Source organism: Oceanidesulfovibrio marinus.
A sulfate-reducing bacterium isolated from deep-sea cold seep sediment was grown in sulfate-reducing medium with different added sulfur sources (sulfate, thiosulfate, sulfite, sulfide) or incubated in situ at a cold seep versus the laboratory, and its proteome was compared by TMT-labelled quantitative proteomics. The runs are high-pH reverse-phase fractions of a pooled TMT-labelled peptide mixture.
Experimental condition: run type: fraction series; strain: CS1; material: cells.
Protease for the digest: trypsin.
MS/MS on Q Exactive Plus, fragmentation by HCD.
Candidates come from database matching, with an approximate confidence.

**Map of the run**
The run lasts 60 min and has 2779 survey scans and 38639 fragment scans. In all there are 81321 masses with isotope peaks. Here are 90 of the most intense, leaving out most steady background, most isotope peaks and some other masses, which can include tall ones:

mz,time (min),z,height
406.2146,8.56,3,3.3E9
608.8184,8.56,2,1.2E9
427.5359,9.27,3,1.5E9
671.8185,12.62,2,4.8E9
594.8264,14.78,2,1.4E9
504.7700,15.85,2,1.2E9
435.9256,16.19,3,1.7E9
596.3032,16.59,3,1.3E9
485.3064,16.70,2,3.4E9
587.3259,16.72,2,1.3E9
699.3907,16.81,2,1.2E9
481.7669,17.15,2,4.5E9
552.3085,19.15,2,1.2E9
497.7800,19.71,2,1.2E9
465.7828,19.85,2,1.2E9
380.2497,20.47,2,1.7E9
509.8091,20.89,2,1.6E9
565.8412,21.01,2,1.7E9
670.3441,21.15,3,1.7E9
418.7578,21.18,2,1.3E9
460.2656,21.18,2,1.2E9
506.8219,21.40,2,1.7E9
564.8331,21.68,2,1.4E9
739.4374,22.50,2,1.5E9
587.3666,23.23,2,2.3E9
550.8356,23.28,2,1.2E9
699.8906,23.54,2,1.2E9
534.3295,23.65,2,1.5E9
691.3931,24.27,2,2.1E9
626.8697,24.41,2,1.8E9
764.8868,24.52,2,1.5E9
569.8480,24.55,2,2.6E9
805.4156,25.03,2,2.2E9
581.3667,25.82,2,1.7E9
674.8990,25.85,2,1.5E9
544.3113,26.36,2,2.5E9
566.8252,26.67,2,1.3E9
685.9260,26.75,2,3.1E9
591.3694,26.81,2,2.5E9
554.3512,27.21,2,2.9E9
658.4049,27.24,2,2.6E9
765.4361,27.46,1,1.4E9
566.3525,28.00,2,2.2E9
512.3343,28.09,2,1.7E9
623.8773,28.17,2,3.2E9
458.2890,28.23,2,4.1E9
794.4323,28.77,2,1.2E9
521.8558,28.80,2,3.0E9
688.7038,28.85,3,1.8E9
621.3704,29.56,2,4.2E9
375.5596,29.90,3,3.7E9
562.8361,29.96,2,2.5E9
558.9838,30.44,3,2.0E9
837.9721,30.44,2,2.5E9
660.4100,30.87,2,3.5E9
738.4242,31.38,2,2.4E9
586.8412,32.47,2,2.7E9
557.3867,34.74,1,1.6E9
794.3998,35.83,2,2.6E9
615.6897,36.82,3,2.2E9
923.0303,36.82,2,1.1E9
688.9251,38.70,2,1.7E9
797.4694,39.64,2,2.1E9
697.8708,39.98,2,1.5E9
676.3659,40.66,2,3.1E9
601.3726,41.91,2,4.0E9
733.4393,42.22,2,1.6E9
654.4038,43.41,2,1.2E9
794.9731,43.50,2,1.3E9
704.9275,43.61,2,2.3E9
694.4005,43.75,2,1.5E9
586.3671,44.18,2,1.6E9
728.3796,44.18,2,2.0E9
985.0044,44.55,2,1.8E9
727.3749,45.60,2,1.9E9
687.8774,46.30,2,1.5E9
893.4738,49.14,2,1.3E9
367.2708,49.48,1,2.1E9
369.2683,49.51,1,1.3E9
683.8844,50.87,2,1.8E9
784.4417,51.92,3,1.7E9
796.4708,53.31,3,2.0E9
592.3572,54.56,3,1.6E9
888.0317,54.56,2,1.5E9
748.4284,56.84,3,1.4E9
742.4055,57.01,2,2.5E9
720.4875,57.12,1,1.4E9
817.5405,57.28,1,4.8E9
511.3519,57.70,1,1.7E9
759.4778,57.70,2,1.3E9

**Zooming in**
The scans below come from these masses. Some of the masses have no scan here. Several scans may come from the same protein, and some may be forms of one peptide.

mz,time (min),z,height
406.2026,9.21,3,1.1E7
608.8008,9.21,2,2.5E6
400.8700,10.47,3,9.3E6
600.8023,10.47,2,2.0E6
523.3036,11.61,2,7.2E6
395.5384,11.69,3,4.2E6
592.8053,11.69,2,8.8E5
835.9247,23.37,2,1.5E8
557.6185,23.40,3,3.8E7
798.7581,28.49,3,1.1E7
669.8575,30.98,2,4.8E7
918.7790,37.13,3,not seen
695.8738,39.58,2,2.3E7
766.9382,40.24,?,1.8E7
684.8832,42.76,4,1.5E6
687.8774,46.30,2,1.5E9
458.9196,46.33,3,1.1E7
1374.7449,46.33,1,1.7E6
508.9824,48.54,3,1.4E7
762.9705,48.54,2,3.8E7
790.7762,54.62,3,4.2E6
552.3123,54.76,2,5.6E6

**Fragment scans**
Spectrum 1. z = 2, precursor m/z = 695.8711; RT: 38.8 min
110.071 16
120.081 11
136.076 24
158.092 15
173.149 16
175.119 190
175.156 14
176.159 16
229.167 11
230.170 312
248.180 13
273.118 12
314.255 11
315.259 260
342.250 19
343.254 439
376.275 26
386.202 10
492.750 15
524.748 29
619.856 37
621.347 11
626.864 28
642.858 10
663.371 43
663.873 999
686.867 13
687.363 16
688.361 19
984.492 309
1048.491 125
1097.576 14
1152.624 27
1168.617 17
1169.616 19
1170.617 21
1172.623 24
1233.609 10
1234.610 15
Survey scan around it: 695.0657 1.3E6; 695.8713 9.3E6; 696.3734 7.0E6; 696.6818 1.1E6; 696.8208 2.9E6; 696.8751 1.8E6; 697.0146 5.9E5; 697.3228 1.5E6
Annotation: 158.092 = y1-NH3, 175.119 = y1, 230.170 = cleaved tag, 273.118 = y2-NH3, 315.259 = a1, 343.254 = b1, 386.202 = y3-NH3, 492.750 = y9-CH4SO 2+, 524.748 = y9 2+, 663.873 = parent-CH4SO 2+, 686.867 = parent-H2O 2+, 687.363 = parent-NH3 2+, 984.492 = y9-CH4SO, 1048.491 = y9, 1152.624 = b9-CH4SO
Candidates:
- (+229.16)-IPAM(+15.99)MQALDR, 30%
- (+229.16)-IPAMM(+15.99)QALDR, 25%
- another sequence or form, 45%
The peaks do not settle the modification site.

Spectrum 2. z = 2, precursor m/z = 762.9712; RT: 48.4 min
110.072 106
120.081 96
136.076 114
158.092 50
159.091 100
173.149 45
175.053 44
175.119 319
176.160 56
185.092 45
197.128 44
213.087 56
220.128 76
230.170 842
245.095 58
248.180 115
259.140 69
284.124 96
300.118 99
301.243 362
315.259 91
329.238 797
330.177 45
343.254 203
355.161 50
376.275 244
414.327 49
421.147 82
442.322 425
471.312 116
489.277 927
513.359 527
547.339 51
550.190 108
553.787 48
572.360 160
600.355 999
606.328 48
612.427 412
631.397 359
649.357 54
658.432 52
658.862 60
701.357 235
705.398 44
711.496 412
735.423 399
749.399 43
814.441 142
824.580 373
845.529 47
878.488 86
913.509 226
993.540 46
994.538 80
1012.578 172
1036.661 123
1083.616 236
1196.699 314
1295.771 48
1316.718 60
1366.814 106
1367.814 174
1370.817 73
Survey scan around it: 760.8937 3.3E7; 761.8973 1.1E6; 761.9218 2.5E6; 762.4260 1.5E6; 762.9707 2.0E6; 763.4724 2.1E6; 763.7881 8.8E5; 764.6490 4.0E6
Annotation: 158.092 = y1-NH3, 175.119 = y1, 185.092 = int. PD-CO, 213.087 = int. PD, 230.170 = cleaved tag, 259.140 = y2-NH3, 284.124 = int. PDA, 301.243 = a1, 329.238 = b1, 330.177 = y3-NH3, 355.161 = int. PDAA, 414.327 = a2, 442.322 = b2, 489.277 = y5, 513.359 = b3, 612.427 = b4, 701.357 = y7, 711.496 = b5, 814.441 = y8, 824.580 = b6, 913.509 = y9, 1012.578 = y10, 1036.661 = b8, 1083.616 = y11, 1196.699 = y12
Candidates:
- (+229.16)-VLAVVIPDAAATR, 99%

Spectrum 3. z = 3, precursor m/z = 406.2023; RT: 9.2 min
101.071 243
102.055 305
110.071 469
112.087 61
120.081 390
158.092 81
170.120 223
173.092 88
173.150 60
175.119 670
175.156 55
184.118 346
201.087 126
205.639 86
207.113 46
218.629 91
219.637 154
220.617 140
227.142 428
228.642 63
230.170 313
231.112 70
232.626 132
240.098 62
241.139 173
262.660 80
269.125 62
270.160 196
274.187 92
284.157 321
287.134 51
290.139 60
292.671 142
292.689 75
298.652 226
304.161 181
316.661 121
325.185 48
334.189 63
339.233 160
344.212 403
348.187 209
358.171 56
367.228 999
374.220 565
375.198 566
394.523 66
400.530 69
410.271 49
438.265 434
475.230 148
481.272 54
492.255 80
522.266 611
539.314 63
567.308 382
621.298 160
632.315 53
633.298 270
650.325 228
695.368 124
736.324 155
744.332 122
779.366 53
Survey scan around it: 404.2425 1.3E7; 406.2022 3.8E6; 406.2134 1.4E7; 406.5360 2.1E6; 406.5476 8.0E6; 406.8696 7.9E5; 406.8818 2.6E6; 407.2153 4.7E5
Annotation: 102.055 = imm(E), 110.071 = imm(H), 112.087 = imm(R-NH3), 158.092 = y1-NH3, 175.119 = y1, 230.170 = cleaved tag, 232.626 = b2-NH3 2+, 241.139 = b2 2+, 274.187 = y2, 290.139 = b3-NH3 2+, 298.652 = b3 2+, 344.212 = b1, 400.530 = parent-NH3 3+, 475.230 = y3-NH3, 481.272 = b2, 492.255 = y3, 621.298 = y4, 736.324 = y5
Candidates:
- (+229.16)-NHDEW(+31.99)VR, 90%

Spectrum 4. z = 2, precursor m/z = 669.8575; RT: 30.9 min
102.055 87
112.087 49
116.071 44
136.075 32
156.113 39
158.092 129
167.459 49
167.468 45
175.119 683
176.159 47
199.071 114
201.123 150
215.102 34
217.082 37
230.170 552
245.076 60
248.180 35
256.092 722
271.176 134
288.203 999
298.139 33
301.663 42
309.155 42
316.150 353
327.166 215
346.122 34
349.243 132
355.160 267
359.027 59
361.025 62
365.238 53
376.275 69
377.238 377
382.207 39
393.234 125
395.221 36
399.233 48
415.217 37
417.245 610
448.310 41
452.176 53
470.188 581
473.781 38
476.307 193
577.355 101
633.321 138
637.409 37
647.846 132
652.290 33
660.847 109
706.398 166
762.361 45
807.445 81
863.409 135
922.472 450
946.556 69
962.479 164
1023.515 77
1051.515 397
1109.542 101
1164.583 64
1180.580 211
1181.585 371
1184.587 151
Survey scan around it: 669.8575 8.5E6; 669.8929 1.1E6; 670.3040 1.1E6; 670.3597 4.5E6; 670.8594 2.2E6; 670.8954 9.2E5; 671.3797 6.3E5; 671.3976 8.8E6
Annotation: 102.055 = imm(E), 112.087 = imm(R-NH3), 158.092 = y1-NH3, 175.119 = y1, 199.071 = int. TD-H2O, 201.123 = int. VT, 217.082 = int. TD, 230.170 = cleaved tag, 245.076 = int. DE, 271.176 = y2-NH3, 288.203 = y2, 346.122 = int. ETD, 349.243 = a1, 377.238 = b1, 399.233 = y3-H2O, 417.245 = y3, 448.310 = a2, 476.307 = b2, 577.355 = b3, 633.321 = y5, 660.847 = parent-H2O 2+, 706.398 = b4, 762.361 = y6, 807.445 = b5, 863.409 = y7, 922.472 = b6, 962.479 = y8, 1023.515 = a7, 1051.515 = b7
Candidates:
- (+229.16)-FVTETDELR, 99%

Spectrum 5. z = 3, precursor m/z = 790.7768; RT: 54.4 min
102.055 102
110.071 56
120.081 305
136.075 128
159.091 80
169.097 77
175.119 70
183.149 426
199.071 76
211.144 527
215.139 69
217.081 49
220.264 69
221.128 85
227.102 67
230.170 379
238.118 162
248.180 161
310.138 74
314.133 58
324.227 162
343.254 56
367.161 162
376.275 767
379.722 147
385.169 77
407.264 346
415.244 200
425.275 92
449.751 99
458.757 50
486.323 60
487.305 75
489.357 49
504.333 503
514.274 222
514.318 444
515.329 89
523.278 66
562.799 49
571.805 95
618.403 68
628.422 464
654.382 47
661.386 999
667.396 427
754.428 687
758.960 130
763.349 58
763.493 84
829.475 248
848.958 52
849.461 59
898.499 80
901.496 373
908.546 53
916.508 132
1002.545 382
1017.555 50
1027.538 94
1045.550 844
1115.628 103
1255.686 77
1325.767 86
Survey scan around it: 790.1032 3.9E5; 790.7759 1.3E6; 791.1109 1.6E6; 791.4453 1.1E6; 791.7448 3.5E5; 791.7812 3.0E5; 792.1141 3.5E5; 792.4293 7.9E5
Annotation: 102.055 = imm(E), 120.081 = imm(F), 136.075 = imm(Y), 169.097 = int. PA, 183.149 = int. PL-CO, 199.071 = int. SE-H2O, 211.144 = int. PL, 215.139 = int. LT, 217.081 = int. SE, 227.102 = int. EP, 230.170 = cleaved tag, 314.133 = int. SEP, 324.227 = int. PLL, 376.275 = y1, 385.169 = int. PASE, 425.275 = int. PLLT, 486.323 = a3, 487.305 = y2-NH3, 504.333 = y2, 514.318 = b3, 654.382 = y9-H2O 2+, 661.386 = b4, 667.396 = y3, 754.428 = y4, 829.475 = b6, 898.499 = b7-H2O, 901.496 = y5, 916.508 = b7, 1002.545 = y6, 1017.555 = a8, 1027.538 = b8-H2O, 1045.550 = b8, 1115.628 = y7, 1255.686 = b10, 1325.767 = y9
Candidates:
- (+229.16)-NAVFPASEPLLTFSYQK(+229.16), 99%

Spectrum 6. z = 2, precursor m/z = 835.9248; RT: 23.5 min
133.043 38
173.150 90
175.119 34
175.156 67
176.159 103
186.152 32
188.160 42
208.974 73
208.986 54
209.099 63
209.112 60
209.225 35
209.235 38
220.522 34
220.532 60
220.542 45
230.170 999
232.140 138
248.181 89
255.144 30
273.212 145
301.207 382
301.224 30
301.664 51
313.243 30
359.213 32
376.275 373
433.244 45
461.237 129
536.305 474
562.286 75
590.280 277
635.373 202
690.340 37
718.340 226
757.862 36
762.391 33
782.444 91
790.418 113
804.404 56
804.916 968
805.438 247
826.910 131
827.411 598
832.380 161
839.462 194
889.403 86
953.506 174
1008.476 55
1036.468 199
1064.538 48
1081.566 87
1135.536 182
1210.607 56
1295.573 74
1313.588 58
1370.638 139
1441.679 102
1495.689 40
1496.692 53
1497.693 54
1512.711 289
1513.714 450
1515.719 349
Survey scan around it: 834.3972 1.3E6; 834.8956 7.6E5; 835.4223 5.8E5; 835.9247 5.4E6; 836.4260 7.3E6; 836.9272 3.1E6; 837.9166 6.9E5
Annotation: 133.043 = imm(C(cam)), 230.170 = cleaved tag, 273.212 = a1, 301.207 = b1, 376.275 = y1, 433.244 = a2, 461.237 = b2, 536.305 = y2, 562.286 = a3, 590.280 = b3, 635.373 = y3, 690.340 = a4, 718.340 = b4, 782.444 = y4, 826.910 = parent-H2O 2+, 827.411 = parent-NH3 2+, 832.380 = b5, 839.462 = y5, 889.403 = b6, 953.506 = y6, 1008.476 = a7, 1036.468 = b7, 1064.538 = y7-NH3, 1081.566 = y7, 1135.536 = b8, 1210.607 = y8, 1295.573 = b9, 1370.638 = y9
Candidates:
- (+229.16)-AC(+57.02)EQNGFVC(+57.02)K(+229.16), 99%

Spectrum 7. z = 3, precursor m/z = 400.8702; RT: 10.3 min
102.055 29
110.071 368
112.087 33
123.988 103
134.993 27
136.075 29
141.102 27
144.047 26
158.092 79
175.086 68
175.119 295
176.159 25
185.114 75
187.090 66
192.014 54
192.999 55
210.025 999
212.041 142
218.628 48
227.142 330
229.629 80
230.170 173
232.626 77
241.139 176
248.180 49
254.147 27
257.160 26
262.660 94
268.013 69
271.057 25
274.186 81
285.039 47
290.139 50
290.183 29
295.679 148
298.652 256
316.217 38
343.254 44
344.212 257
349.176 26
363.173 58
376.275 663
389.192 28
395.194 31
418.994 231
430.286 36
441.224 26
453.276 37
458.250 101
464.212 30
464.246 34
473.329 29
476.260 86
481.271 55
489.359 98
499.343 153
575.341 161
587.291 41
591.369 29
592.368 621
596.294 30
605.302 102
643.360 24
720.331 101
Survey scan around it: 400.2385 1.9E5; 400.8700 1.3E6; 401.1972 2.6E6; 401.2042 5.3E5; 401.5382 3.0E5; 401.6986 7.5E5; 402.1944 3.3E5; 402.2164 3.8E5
Relative to scan 3, this peptide measures about 16.00 Da lighter. The peaks in common include scan 3's b1, b2, b2 2+, b3 2+, y1 and y2. Shifted by that mass: that scan's y3 to 476.260, y4 to 605.302, y5 to 720.331.
Annotation: 102.055 = imm(E), 110.071 = imm(H), 112.087 = imm(R-NH3), 158.092 = y1-NH3, 175.119 = y1, 230.170 = cleaved tag, 232.626 = b2-NH3 2+, 241.139 = b2 2+, 257.160 = y2-NH3, 274.186 = y2, 290.139 = b3-NH3 2+, 298.652 = b3 2+, 316.217 = a1, 344.212 = b1, 363.173 = b4 2+, 395.194 = parent-NH3 3+, 453.276 = a2, 458.250 = y3-H2O, 464.212 = b5 2+, 464.246 = b2-NH3, 476.260 = y3, 481.271 = b2, 587.291 = y4-H2O, 596.294 = b3, 605.302 = y4, 720.331 = y5
Candidates:
- (+229.16)-NHDEW(+15.99)VR, 90%

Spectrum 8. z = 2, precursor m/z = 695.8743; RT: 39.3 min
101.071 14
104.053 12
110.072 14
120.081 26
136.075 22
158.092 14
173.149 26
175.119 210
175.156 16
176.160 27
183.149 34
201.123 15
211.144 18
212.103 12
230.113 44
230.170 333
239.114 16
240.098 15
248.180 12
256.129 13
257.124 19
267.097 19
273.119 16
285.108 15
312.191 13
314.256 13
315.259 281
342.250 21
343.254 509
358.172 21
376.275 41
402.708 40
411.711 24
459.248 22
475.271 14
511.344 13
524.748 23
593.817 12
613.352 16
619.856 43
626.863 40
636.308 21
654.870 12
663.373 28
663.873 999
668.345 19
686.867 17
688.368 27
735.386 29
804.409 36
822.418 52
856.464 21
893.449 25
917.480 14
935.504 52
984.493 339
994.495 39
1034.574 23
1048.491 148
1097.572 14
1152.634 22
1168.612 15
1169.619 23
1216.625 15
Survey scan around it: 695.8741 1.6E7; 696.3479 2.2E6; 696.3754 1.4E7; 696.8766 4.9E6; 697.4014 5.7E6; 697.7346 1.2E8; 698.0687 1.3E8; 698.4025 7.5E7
Annotation: 101.071 = imm(Q), 104.053 = imm(M), 158.092 = y1-NH3, 175.119 = y1, 230.170 = cleaved tag, 273.119 = y2-NH3, 315.259 = a1, 343.254 = b1, 511.344 = b3, 524.748 = y9 2+, 663.873 = parent-CH4SO 2+, 686.867 = parent-H2O 2+, 917.480 = b6, 984.493 = y9-CH4SO, 1048.491 = y9, 1152.634 = b9-CH4SO, 1216.625 = b9
Candidates:
- (+229.16)-IPAM(+15.99)MQALDR, 50%
- (+229.16)-IPAMM(+15.99)QALDR, 40%
The peaks do not settle the modification site.

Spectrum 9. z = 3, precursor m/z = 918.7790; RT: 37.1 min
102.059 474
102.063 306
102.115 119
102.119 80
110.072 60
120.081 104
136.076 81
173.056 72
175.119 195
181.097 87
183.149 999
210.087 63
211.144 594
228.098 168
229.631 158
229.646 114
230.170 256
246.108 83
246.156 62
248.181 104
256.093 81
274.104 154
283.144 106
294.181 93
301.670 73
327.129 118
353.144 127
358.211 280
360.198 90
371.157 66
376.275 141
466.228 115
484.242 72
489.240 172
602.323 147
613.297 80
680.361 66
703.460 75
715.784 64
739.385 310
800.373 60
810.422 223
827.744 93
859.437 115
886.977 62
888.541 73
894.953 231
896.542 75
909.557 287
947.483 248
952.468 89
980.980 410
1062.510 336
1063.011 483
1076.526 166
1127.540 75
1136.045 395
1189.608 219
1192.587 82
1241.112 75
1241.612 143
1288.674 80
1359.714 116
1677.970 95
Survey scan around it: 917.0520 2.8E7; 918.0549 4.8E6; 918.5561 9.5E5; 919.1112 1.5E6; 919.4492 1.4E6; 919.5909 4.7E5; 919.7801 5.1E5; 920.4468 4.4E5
Annotation: 110.072 = imm(H), 120.081 = imm(F), 136.076 = imm(Y), 173.056 = b2, 175.119 = y1, 183.149 = int. PI-CO, 211.144 = int. PI, 246.108 = a3, 246.156 = y2, 256.093 = b3-H2O, 274.104 = b3, 301.670 = y5 2+, 353.144 = b4-H2O, 358.211 = int. PIF, 360.198 = y3, 371.157 = b4, 466.228 = b5-H2O, 484.242 = b5, 489.240 = y4, 602.323 = y5, 613.297 = b6-H2O, 680.361 = y12 2+, 739.385 = y6, 810.422 = y7, 827.744 = y22 3+, 859.437 = y15 2+, 894.953 = y16 2+, 947.483 = y8, 952.468 = y17 2+, 980.980 = y18 2+, 1062.510 = y19 2+, 1063.011 = y19 2+ M+1, 1076.526 = y9, 1127.540 = y20-NH3 2+, 1136.045 = y20 2+, 1189.608 = y10, 1192.587 = y21 2+, 1241.112 = y22 2+, 1241.612 = y22 2+ M+1, 1288.674 = y11, 1359.714 = y12
Candidates:
- DGTPIFYGDATQEAVLEHAHIENAR, 99%

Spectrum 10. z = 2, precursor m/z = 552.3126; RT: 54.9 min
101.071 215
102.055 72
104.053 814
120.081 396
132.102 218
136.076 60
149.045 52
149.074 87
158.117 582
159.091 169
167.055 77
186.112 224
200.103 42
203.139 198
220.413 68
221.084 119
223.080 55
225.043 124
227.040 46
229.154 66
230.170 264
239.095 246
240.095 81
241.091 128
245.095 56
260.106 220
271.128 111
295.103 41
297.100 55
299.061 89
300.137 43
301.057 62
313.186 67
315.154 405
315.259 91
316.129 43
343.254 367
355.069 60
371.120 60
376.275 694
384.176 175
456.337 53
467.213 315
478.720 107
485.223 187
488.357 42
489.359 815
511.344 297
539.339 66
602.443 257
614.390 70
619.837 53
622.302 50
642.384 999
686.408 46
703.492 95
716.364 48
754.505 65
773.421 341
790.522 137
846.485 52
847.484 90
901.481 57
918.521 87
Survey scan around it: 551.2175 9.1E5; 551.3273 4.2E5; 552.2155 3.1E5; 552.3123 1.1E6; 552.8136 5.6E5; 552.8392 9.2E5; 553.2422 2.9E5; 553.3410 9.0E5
Annotation: 101.071 = imm(Q), 104.053 = imm(M), 132.102 = y1, 203.139 = y2, 230.170 = cleaved tag, 300.137 = int. PAM, 313.186 = y3-H2O, 315.259 = a1, 343.254 = b1, 511.344 = b3, 614.390 = a4, 642.384 = b4, 773.421 = b5, 901.481 = b6
Candidates:
- (+229.16)-IPAMMQAL, 99%

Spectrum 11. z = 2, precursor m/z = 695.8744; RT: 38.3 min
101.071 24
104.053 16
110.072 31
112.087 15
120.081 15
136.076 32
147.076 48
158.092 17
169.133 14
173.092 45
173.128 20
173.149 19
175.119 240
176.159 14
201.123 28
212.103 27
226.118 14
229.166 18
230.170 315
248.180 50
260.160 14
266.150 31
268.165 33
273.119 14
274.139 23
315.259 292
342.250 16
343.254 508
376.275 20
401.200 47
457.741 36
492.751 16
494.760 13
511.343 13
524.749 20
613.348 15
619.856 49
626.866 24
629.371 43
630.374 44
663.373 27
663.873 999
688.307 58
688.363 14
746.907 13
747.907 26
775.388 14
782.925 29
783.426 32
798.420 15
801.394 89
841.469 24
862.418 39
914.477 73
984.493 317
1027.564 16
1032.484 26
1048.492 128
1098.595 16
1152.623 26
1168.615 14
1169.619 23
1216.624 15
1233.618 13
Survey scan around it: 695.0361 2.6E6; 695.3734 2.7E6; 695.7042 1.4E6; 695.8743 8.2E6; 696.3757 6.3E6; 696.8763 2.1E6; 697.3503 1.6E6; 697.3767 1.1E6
Annotation: 101.071 = imm(Q), 104.053 = imm(M), 112.087 = imm(R-NH3), 158.092 = y1-NH3, 175.119 = y1, 230.170 = cleaved tag, 273.119 = y2-NH3, 315.259 = a1, 343.254 = b1, 492.751 = y9-CH4SO 2+, 511.343 = b3, 524.749 = y9 2+, 663.873 = parent-CH4SO 2+, 984.493 = y9-CH4SO, 1048.492 = y9, 1152.623 = b9-CH4SO, 1216.624 = b9
Candidates:
- (+229.16)-IPAM(+15.99)MQALDR, 45%
- (+229.16)-IPAMM(+15.99)QALDR, 40%
The peaks do not settle the modification site.

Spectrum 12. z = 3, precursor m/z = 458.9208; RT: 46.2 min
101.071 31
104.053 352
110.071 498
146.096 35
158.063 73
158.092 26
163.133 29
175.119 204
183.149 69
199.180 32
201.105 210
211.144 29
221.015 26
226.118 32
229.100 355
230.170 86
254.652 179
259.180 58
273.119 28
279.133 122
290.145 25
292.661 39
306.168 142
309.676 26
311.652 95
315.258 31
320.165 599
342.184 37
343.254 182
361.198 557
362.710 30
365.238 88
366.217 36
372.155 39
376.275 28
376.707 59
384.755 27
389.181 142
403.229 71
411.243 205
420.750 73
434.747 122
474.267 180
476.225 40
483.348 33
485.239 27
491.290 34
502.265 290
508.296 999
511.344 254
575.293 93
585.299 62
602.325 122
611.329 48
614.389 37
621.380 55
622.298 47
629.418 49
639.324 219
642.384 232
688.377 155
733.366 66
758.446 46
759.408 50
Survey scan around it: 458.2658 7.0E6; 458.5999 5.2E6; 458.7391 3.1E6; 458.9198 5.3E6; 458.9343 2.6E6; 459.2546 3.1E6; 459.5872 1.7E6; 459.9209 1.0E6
Relative to scan 10, the neutral mass is about 271.13 Da heavier. Shared peaks include scan 10's b1, b3 and b4. Shifted by that mass: scan 10's y1 to 403.229 (y3 here), y2 to 474.267 (y4 here).
Annotation: 101.071 = imm(Q), 104.053 = imm(M), 158.092 = y1-NH3, 175.119 = y1, 230.170 = cleaved tag, 273.119 = y2-NH3, 290.145 = y2, 292.661 = y5-H2O 2+, 315.258 = a1, 343.254 = b1, 403.229 = y3, 474.267 = y4, 483.348 = a3, 511.344 = b3, 585.299 = y5-NH3, 602.325 = y5, 614.389 = a4, 642.384 = b4, 733.366 = y6
Candidates:
- (+229.16)-IPAMMQALDR, 99%

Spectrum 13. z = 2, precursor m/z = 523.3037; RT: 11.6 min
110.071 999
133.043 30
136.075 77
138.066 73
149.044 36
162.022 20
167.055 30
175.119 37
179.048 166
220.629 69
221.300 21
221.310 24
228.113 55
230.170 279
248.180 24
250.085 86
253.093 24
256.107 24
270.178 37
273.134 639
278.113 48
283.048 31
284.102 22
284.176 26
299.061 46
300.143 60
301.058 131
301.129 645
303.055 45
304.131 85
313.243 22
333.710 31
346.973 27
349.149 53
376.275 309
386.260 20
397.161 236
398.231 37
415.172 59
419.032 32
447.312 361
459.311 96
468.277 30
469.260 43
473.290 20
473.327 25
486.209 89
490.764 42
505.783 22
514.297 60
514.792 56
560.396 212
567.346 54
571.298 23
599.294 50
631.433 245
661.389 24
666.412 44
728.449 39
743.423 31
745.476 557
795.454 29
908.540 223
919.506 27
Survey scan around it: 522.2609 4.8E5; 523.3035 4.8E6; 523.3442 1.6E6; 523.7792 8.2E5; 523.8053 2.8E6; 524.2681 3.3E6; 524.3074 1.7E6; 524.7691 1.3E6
Annotation: 110.071 = imm(H), 136.075 = imm(Y), 230.170 = cleaved tag, 273.134 = a2, 278.113 = int. YN, 301.129 = b2, 349.149 = int. YNA, 376.275 = y1, 397.161 = b3-H2O, 415.172 = b3, 447.312 = y2, 486.209 = b4, 514.297 = parent-H2O 2+, 514.792 = parent-NH3 2+, 560.396 = y3, 571.298 = a5, 599.294 = b5, 631.433 = y4, 728.449 = y5-NH3, 745.476 = y5, 908.540 = y6
Candidates:
- HYNALAK(+229.16), 99%

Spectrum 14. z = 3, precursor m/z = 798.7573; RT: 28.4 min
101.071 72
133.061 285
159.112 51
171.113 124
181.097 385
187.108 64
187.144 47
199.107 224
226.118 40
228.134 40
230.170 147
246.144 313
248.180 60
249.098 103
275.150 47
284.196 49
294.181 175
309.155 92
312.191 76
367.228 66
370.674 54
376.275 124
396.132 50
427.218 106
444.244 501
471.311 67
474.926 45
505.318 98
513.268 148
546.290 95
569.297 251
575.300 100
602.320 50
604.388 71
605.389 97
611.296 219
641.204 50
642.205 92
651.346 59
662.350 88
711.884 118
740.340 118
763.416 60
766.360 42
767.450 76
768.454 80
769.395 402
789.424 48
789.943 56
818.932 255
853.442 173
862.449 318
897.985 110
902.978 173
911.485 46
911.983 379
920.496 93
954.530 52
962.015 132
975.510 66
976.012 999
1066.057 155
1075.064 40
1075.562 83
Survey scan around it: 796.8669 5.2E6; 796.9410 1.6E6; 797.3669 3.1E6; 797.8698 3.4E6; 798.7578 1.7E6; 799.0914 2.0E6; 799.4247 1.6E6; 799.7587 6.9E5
Annotation: 101.071 = imm(Q), 133.061 = y1, 159.112 = int. VS-CO, 171.113 = int. PT-CO, 181.097 = int. PT-H2O, 187.108 = int. VS, 199.107 = int. PT, 226.118 = int. QP, 228.134 = y2-H2O, 230.170 = cleaved tag, 246.144 = y2, 294.181 = int. PTI-H2O, 312.191 = int. PTI, 367.228 = b1, 370.674 = b4 2+, 427.218 = y4-NH3, 444.244 = y4, 611.296 = b3, 662.350 = b7 2+, 711.884 = b8 2+, 740.340 = b4, 769.395 = b9 2+, 818.932 = b10 2+, 853.442 = b11-H2O 2+, 862.449 = b11 2+, 902.978 = b12-H2O 2+, 911.983 = b12 2+, 976.012 = b13 2+, 1066.057 = b15-H2O 2+, 1075.064 = b15 2+, 1075.562 = b15 2+ M+1
Candidates:
- (+229.16)-HEDEPEK(+229.16)VDVSVQPTIN, 99%

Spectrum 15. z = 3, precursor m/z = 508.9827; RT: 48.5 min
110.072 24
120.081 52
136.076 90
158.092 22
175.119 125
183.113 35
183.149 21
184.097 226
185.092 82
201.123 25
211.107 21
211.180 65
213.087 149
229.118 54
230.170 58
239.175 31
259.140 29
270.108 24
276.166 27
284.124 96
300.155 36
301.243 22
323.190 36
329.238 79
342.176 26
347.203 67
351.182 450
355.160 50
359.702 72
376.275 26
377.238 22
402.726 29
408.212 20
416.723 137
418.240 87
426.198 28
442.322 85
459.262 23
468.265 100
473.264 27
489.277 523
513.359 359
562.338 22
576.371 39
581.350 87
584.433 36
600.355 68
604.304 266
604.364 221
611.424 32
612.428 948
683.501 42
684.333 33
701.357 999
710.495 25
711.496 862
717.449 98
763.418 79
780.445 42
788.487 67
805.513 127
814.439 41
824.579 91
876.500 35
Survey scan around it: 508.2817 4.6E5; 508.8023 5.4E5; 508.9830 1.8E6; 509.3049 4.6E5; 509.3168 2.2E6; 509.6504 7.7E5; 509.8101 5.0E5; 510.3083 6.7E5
Same neutral mass as scan 2, in a different charge state and at about the same time. Recurring here: that scan's b3, b4, b5, b6, y1, y5, y7 and y8.
Annotation: 158.092 = y1-NH3, 175.119 = y1, 185.092 = int. PD-CO, 213.087 = int. PD, 230.170 = cleaved tag, 259.140 = y2-NH3, 276.166 = y2, 284.124 = int. PDA, 301.243 = a1, 329.238 = b1, 342.176 = y7-H2O 2+, 347.203 = y3, 351.182 = y7 2+, 355.160 = int. PDAA, 418.240 = y4, 426.198 = int. PDAAA, 442.322 = b2, 489.277 = y5, 513.359 = b3, 584.433 = a4, 604.304 = y6, 612.428 = b4, 683.501 = a5, 684.333 = y7-NH3, 701.357 = y7, 711.496 = b5, 814.439 = y8, 824.579 = b6
Candidates:
- (+229.16)-VLAVVIPDAAATR, 99%

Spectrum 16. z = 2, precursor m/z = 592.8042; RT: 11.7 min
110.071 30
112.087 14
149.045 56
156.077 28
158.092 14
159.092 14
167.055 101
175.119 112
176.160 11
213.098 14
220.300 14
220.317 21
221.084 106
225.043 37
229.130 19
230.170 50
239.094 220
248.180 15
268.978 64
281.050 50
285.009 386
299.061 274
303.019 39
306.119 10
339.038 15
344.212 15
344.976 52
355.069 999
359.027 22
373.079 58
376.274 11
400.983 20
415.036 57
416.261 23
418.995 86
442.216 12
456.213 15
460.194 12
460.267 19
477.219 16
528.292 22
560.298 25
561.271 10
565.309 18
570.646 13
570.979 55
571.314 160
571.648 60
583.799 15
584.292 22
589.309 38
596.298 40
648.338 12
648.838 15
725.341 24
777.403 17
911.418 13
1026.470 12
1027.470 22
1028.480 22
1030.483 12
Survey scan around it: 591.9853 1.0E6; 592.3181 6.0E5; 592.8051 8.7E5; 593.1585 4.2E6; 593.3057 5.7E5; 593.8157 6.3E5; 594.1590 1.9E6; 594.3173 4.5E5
Compared with scan 7, this peptide measures about 15.99 Da lighter. Recurring here: scan 7's b1, b3 and y1. Shifted by that mass, divided by the ion's charge: scan 7's b5 2+ to 456.213, y3 to 460.267, y4 to 589.309.
Annotation: 110.071 = imm(H), 112.087 = imm(R-NH3), 158.092 = y1-NH3, 159.092 = imm(W), 175.119 = y1, 230.170 = cleaved tag, 344.212 = b1, 456.213 = b5 2+, 460.267 = y3, 583.799 = parent-H2O 2+, 584.292 = parent-NH3 2+, 589.309 = y4, 596.298 = b3, 725.341 = b4, 911.418 = b5
Candidates:
- (+229.16)-NHDEWVR, 90%

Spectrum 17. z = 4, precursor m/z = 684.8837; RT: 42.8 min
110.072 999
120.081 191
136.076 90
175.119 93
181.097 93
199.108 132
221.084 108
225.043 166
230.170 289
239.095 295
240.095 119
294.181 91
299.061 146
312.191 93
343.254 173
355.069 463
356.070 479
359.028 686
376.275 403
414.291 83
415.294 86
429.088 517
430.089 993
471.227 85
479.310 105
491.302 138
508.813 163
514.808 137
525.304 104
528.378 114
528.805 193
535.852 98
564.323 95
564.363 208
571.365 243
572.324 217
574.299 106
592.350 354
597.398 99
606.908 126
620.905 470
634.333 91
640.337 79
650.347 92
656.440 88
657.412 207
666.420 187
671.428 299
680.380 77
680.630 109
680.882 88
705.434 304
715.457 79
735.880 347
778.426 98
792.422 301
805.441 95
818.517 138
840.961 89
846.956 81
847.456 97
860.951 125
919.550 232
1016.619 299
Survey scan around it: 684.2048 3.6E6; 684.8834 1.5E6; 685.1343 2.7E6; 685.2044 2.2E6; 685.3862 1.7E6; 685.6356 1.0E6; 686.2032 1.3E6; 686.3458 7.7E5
Annotation: 110.072 = imm(H), 120.081 = imm(F), 230.170 = cleaved tag, 294.181 = int. PTI-H2O, 312.191 = int. PTI, 343.254 = b1, 376.275 = y1, 491.302 = y2, 508.813 = y7 2+, 528.805 = b8 2+, 564.323 = b9 2+, 574.299 = b15 3+, 592.350 = y3, 640.337 = b17 3+, 650.347 = b11 2+, 680.380 = parent-H2O 4+, 680.630 = parent-NH3 4+, 680.882 = parent-NH3 4+ M+1, 705.434 = y4, 715.457 = b5, 735.880 = b13 2+, 792.422 = b14 2+, 805.441 = y13 2+, 818.517 = y5, 840.961 = y14 2+, 860.951 = b15 2+, 919.550 = b7, 1016.619 = y7
Candidates:
- (+229.16)-LTIGTFGHAGDGNLHPTILTDK(+229.16), 99%

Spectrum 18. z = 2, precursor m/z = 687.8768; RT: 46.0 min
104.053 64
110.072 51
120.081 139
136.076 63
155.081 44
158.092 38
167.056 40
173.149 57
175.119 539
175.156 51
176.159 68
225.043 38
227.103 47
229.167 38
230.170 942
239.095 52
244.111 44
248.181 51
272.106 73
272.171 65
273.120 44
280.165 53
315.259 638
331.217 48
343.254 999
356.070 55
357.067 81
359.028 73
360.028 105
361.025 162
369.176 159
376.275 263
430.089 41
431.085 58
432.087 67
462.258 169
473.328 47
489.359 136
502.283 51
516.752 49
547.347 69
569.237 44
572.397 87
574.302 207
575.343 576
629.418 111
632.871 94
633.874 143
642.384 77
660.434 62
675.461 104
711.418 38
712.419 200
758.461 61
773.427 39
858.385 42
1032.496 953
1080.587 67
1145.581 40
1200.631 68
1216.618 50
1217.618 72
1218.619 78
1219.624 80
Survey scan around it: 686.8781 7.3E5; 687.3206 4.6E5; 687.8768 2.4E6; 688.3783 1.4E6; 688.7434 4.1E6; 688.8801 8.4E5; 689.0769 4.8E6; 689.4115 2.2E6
The same neutral mass as scan 12, in a different charge state and at about the same time. Shared peaks include that scan's b1, b4 and y1.
Annotation: 104.053 = imm(M), 158.092 = y1-NH3, 175.119 = y1, 230.170 = cleaved tag, 273.120 = y2-NH3, 315.259 = a1, 343.254 = b1, 516.752 = y9 2+, 642.384 = b4, 773.427 = b5, 1032.496 = y9, 1200.631 = b9
Candidates:
- (+229.16)-IPAMMQALDR, 90%

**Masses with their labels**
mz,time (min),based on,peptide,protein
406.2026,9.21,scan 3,(+229.16)-NHDEW(+31.99)VR,FAD-binding protein (A0A6P1ZFW2)
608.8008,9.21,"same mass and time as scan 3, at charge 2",(+229.16)-NHDEW(+31.99)VR,FAD-binding protein (A0A6P1ZFW2)
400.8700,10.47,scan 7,(+229.16)-NHDEW(+15.99)VR,FAD-binding protein (A0A6P1ZFW2)
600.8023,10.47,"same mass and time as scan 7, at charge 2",(+229.16)-NHDEW(+15.99)VR,FAD-binding protein (A0A6P1ZFW2)
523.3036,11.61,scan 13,HYNALAK(+229.16),Lactate utilization protein (A0A6P1ZIQ6)
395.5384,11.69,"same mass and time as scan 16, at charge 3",(+229.16)-NHDEWVR,FAD-binding protein (A0A6P1ZFW2)
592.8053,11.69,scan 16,(+229.16)-NHDEWVR,FAD-binding protein (A0A6P1ZFW2)
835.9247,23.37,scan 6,(+229.16)-AC(+57.02)EQNGFVC(+57.02)K(+229.16),Lactate utilization protein (A0A6P1ZIQ6)
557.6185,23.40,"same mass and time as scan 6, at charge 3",(+229.16)-AC(+57.02)EQNGFVC(+57.02)K(+229.16),Lactate utilization protein (A0A6P1ZIQ6)
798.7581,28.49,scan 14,(+229.16)-HEDEPEK(+229.16)VDVSVQPTIN,Hydrogenase (A0A6P1ZDL0)
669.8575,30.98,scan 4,(+229.16)-FVTETDELR,Potassium transporter KefB (A0ABX6NKB2)
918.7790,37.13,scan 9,DGTPIFYGDATQEAVLEHAHIENAR,Potassium transporter KefB (A0ABX6NKB2)
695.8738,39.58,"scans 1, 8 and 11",(+229.16)-IPAM(+15.99)MQALDR (site uncertain),FAD-binding protein (A0A6P1ZFW2)
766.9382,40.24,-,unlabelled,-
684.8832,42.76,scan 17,(+229.16)-LTIGTFGHAGDGNLHPTILTDK(+229.16),FAD-binding protein (A0A6P1ZFW2)
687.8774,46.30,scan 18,(+229.16)-IPAMMQALDR,FAD-binding protein (A0A6P1ZFW2)
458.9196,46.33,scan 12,(+229.16)-IPAMMQALDR,FAD-binding protein (A0A6P1ZFW2)
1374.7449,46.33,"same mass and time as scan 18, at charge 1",(+229.16)-IPAMMQALDR,FAD-binding protein (A0A6P1ZFW2)
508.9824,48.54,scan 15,(+229.16)-VLAVVIPDAAATR,Potassium transporter KefB (A0ABX6NKB2)
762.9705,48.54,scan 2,(+229.16)-VLAVVIPDAAATR,Potassium transporter KefB (A0ABX6NKB2)
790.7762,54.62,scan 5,(+229.16)-NAVFPASEPLLTFSYQK(+229.16),Hydrogenase (A0A6P1ZDL0)
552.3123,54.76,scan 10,(+229.16)-IPAMMQAL,FAD-binding protein (A0A6P1ZFW2)

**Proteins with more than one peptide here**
- Scans 2, 4, 9 and 15: 3 peptides of Potassium transporter KefB (E8L03_20245, A0ABX6NKB2). These scans cover residues 452-489 and 510-518 of its 670 residues.
- Scans 3, 7, 8, 10, 11, 12, 16, 17 and 18: 4 peptides of FAD-binding protein (DQK91_10490, A0A6P1ZFW2). These scans cover residues 349-358, 365-386 and 388-394 of its 463 residues. Scan 1 may belong here too.
- Scans 5 and 14: 2 peptides of Hydrogenase (DQK91_21735, A0A6P1ZDL0). These scans cover residues 59-92 of its 352 residues.
- Scans 6 and 13: 2 peptides of Lactate utilization protein (DQK91_10510, A0A6P1ZIQ6). These scans cover residues 80-96 of its 209 residues.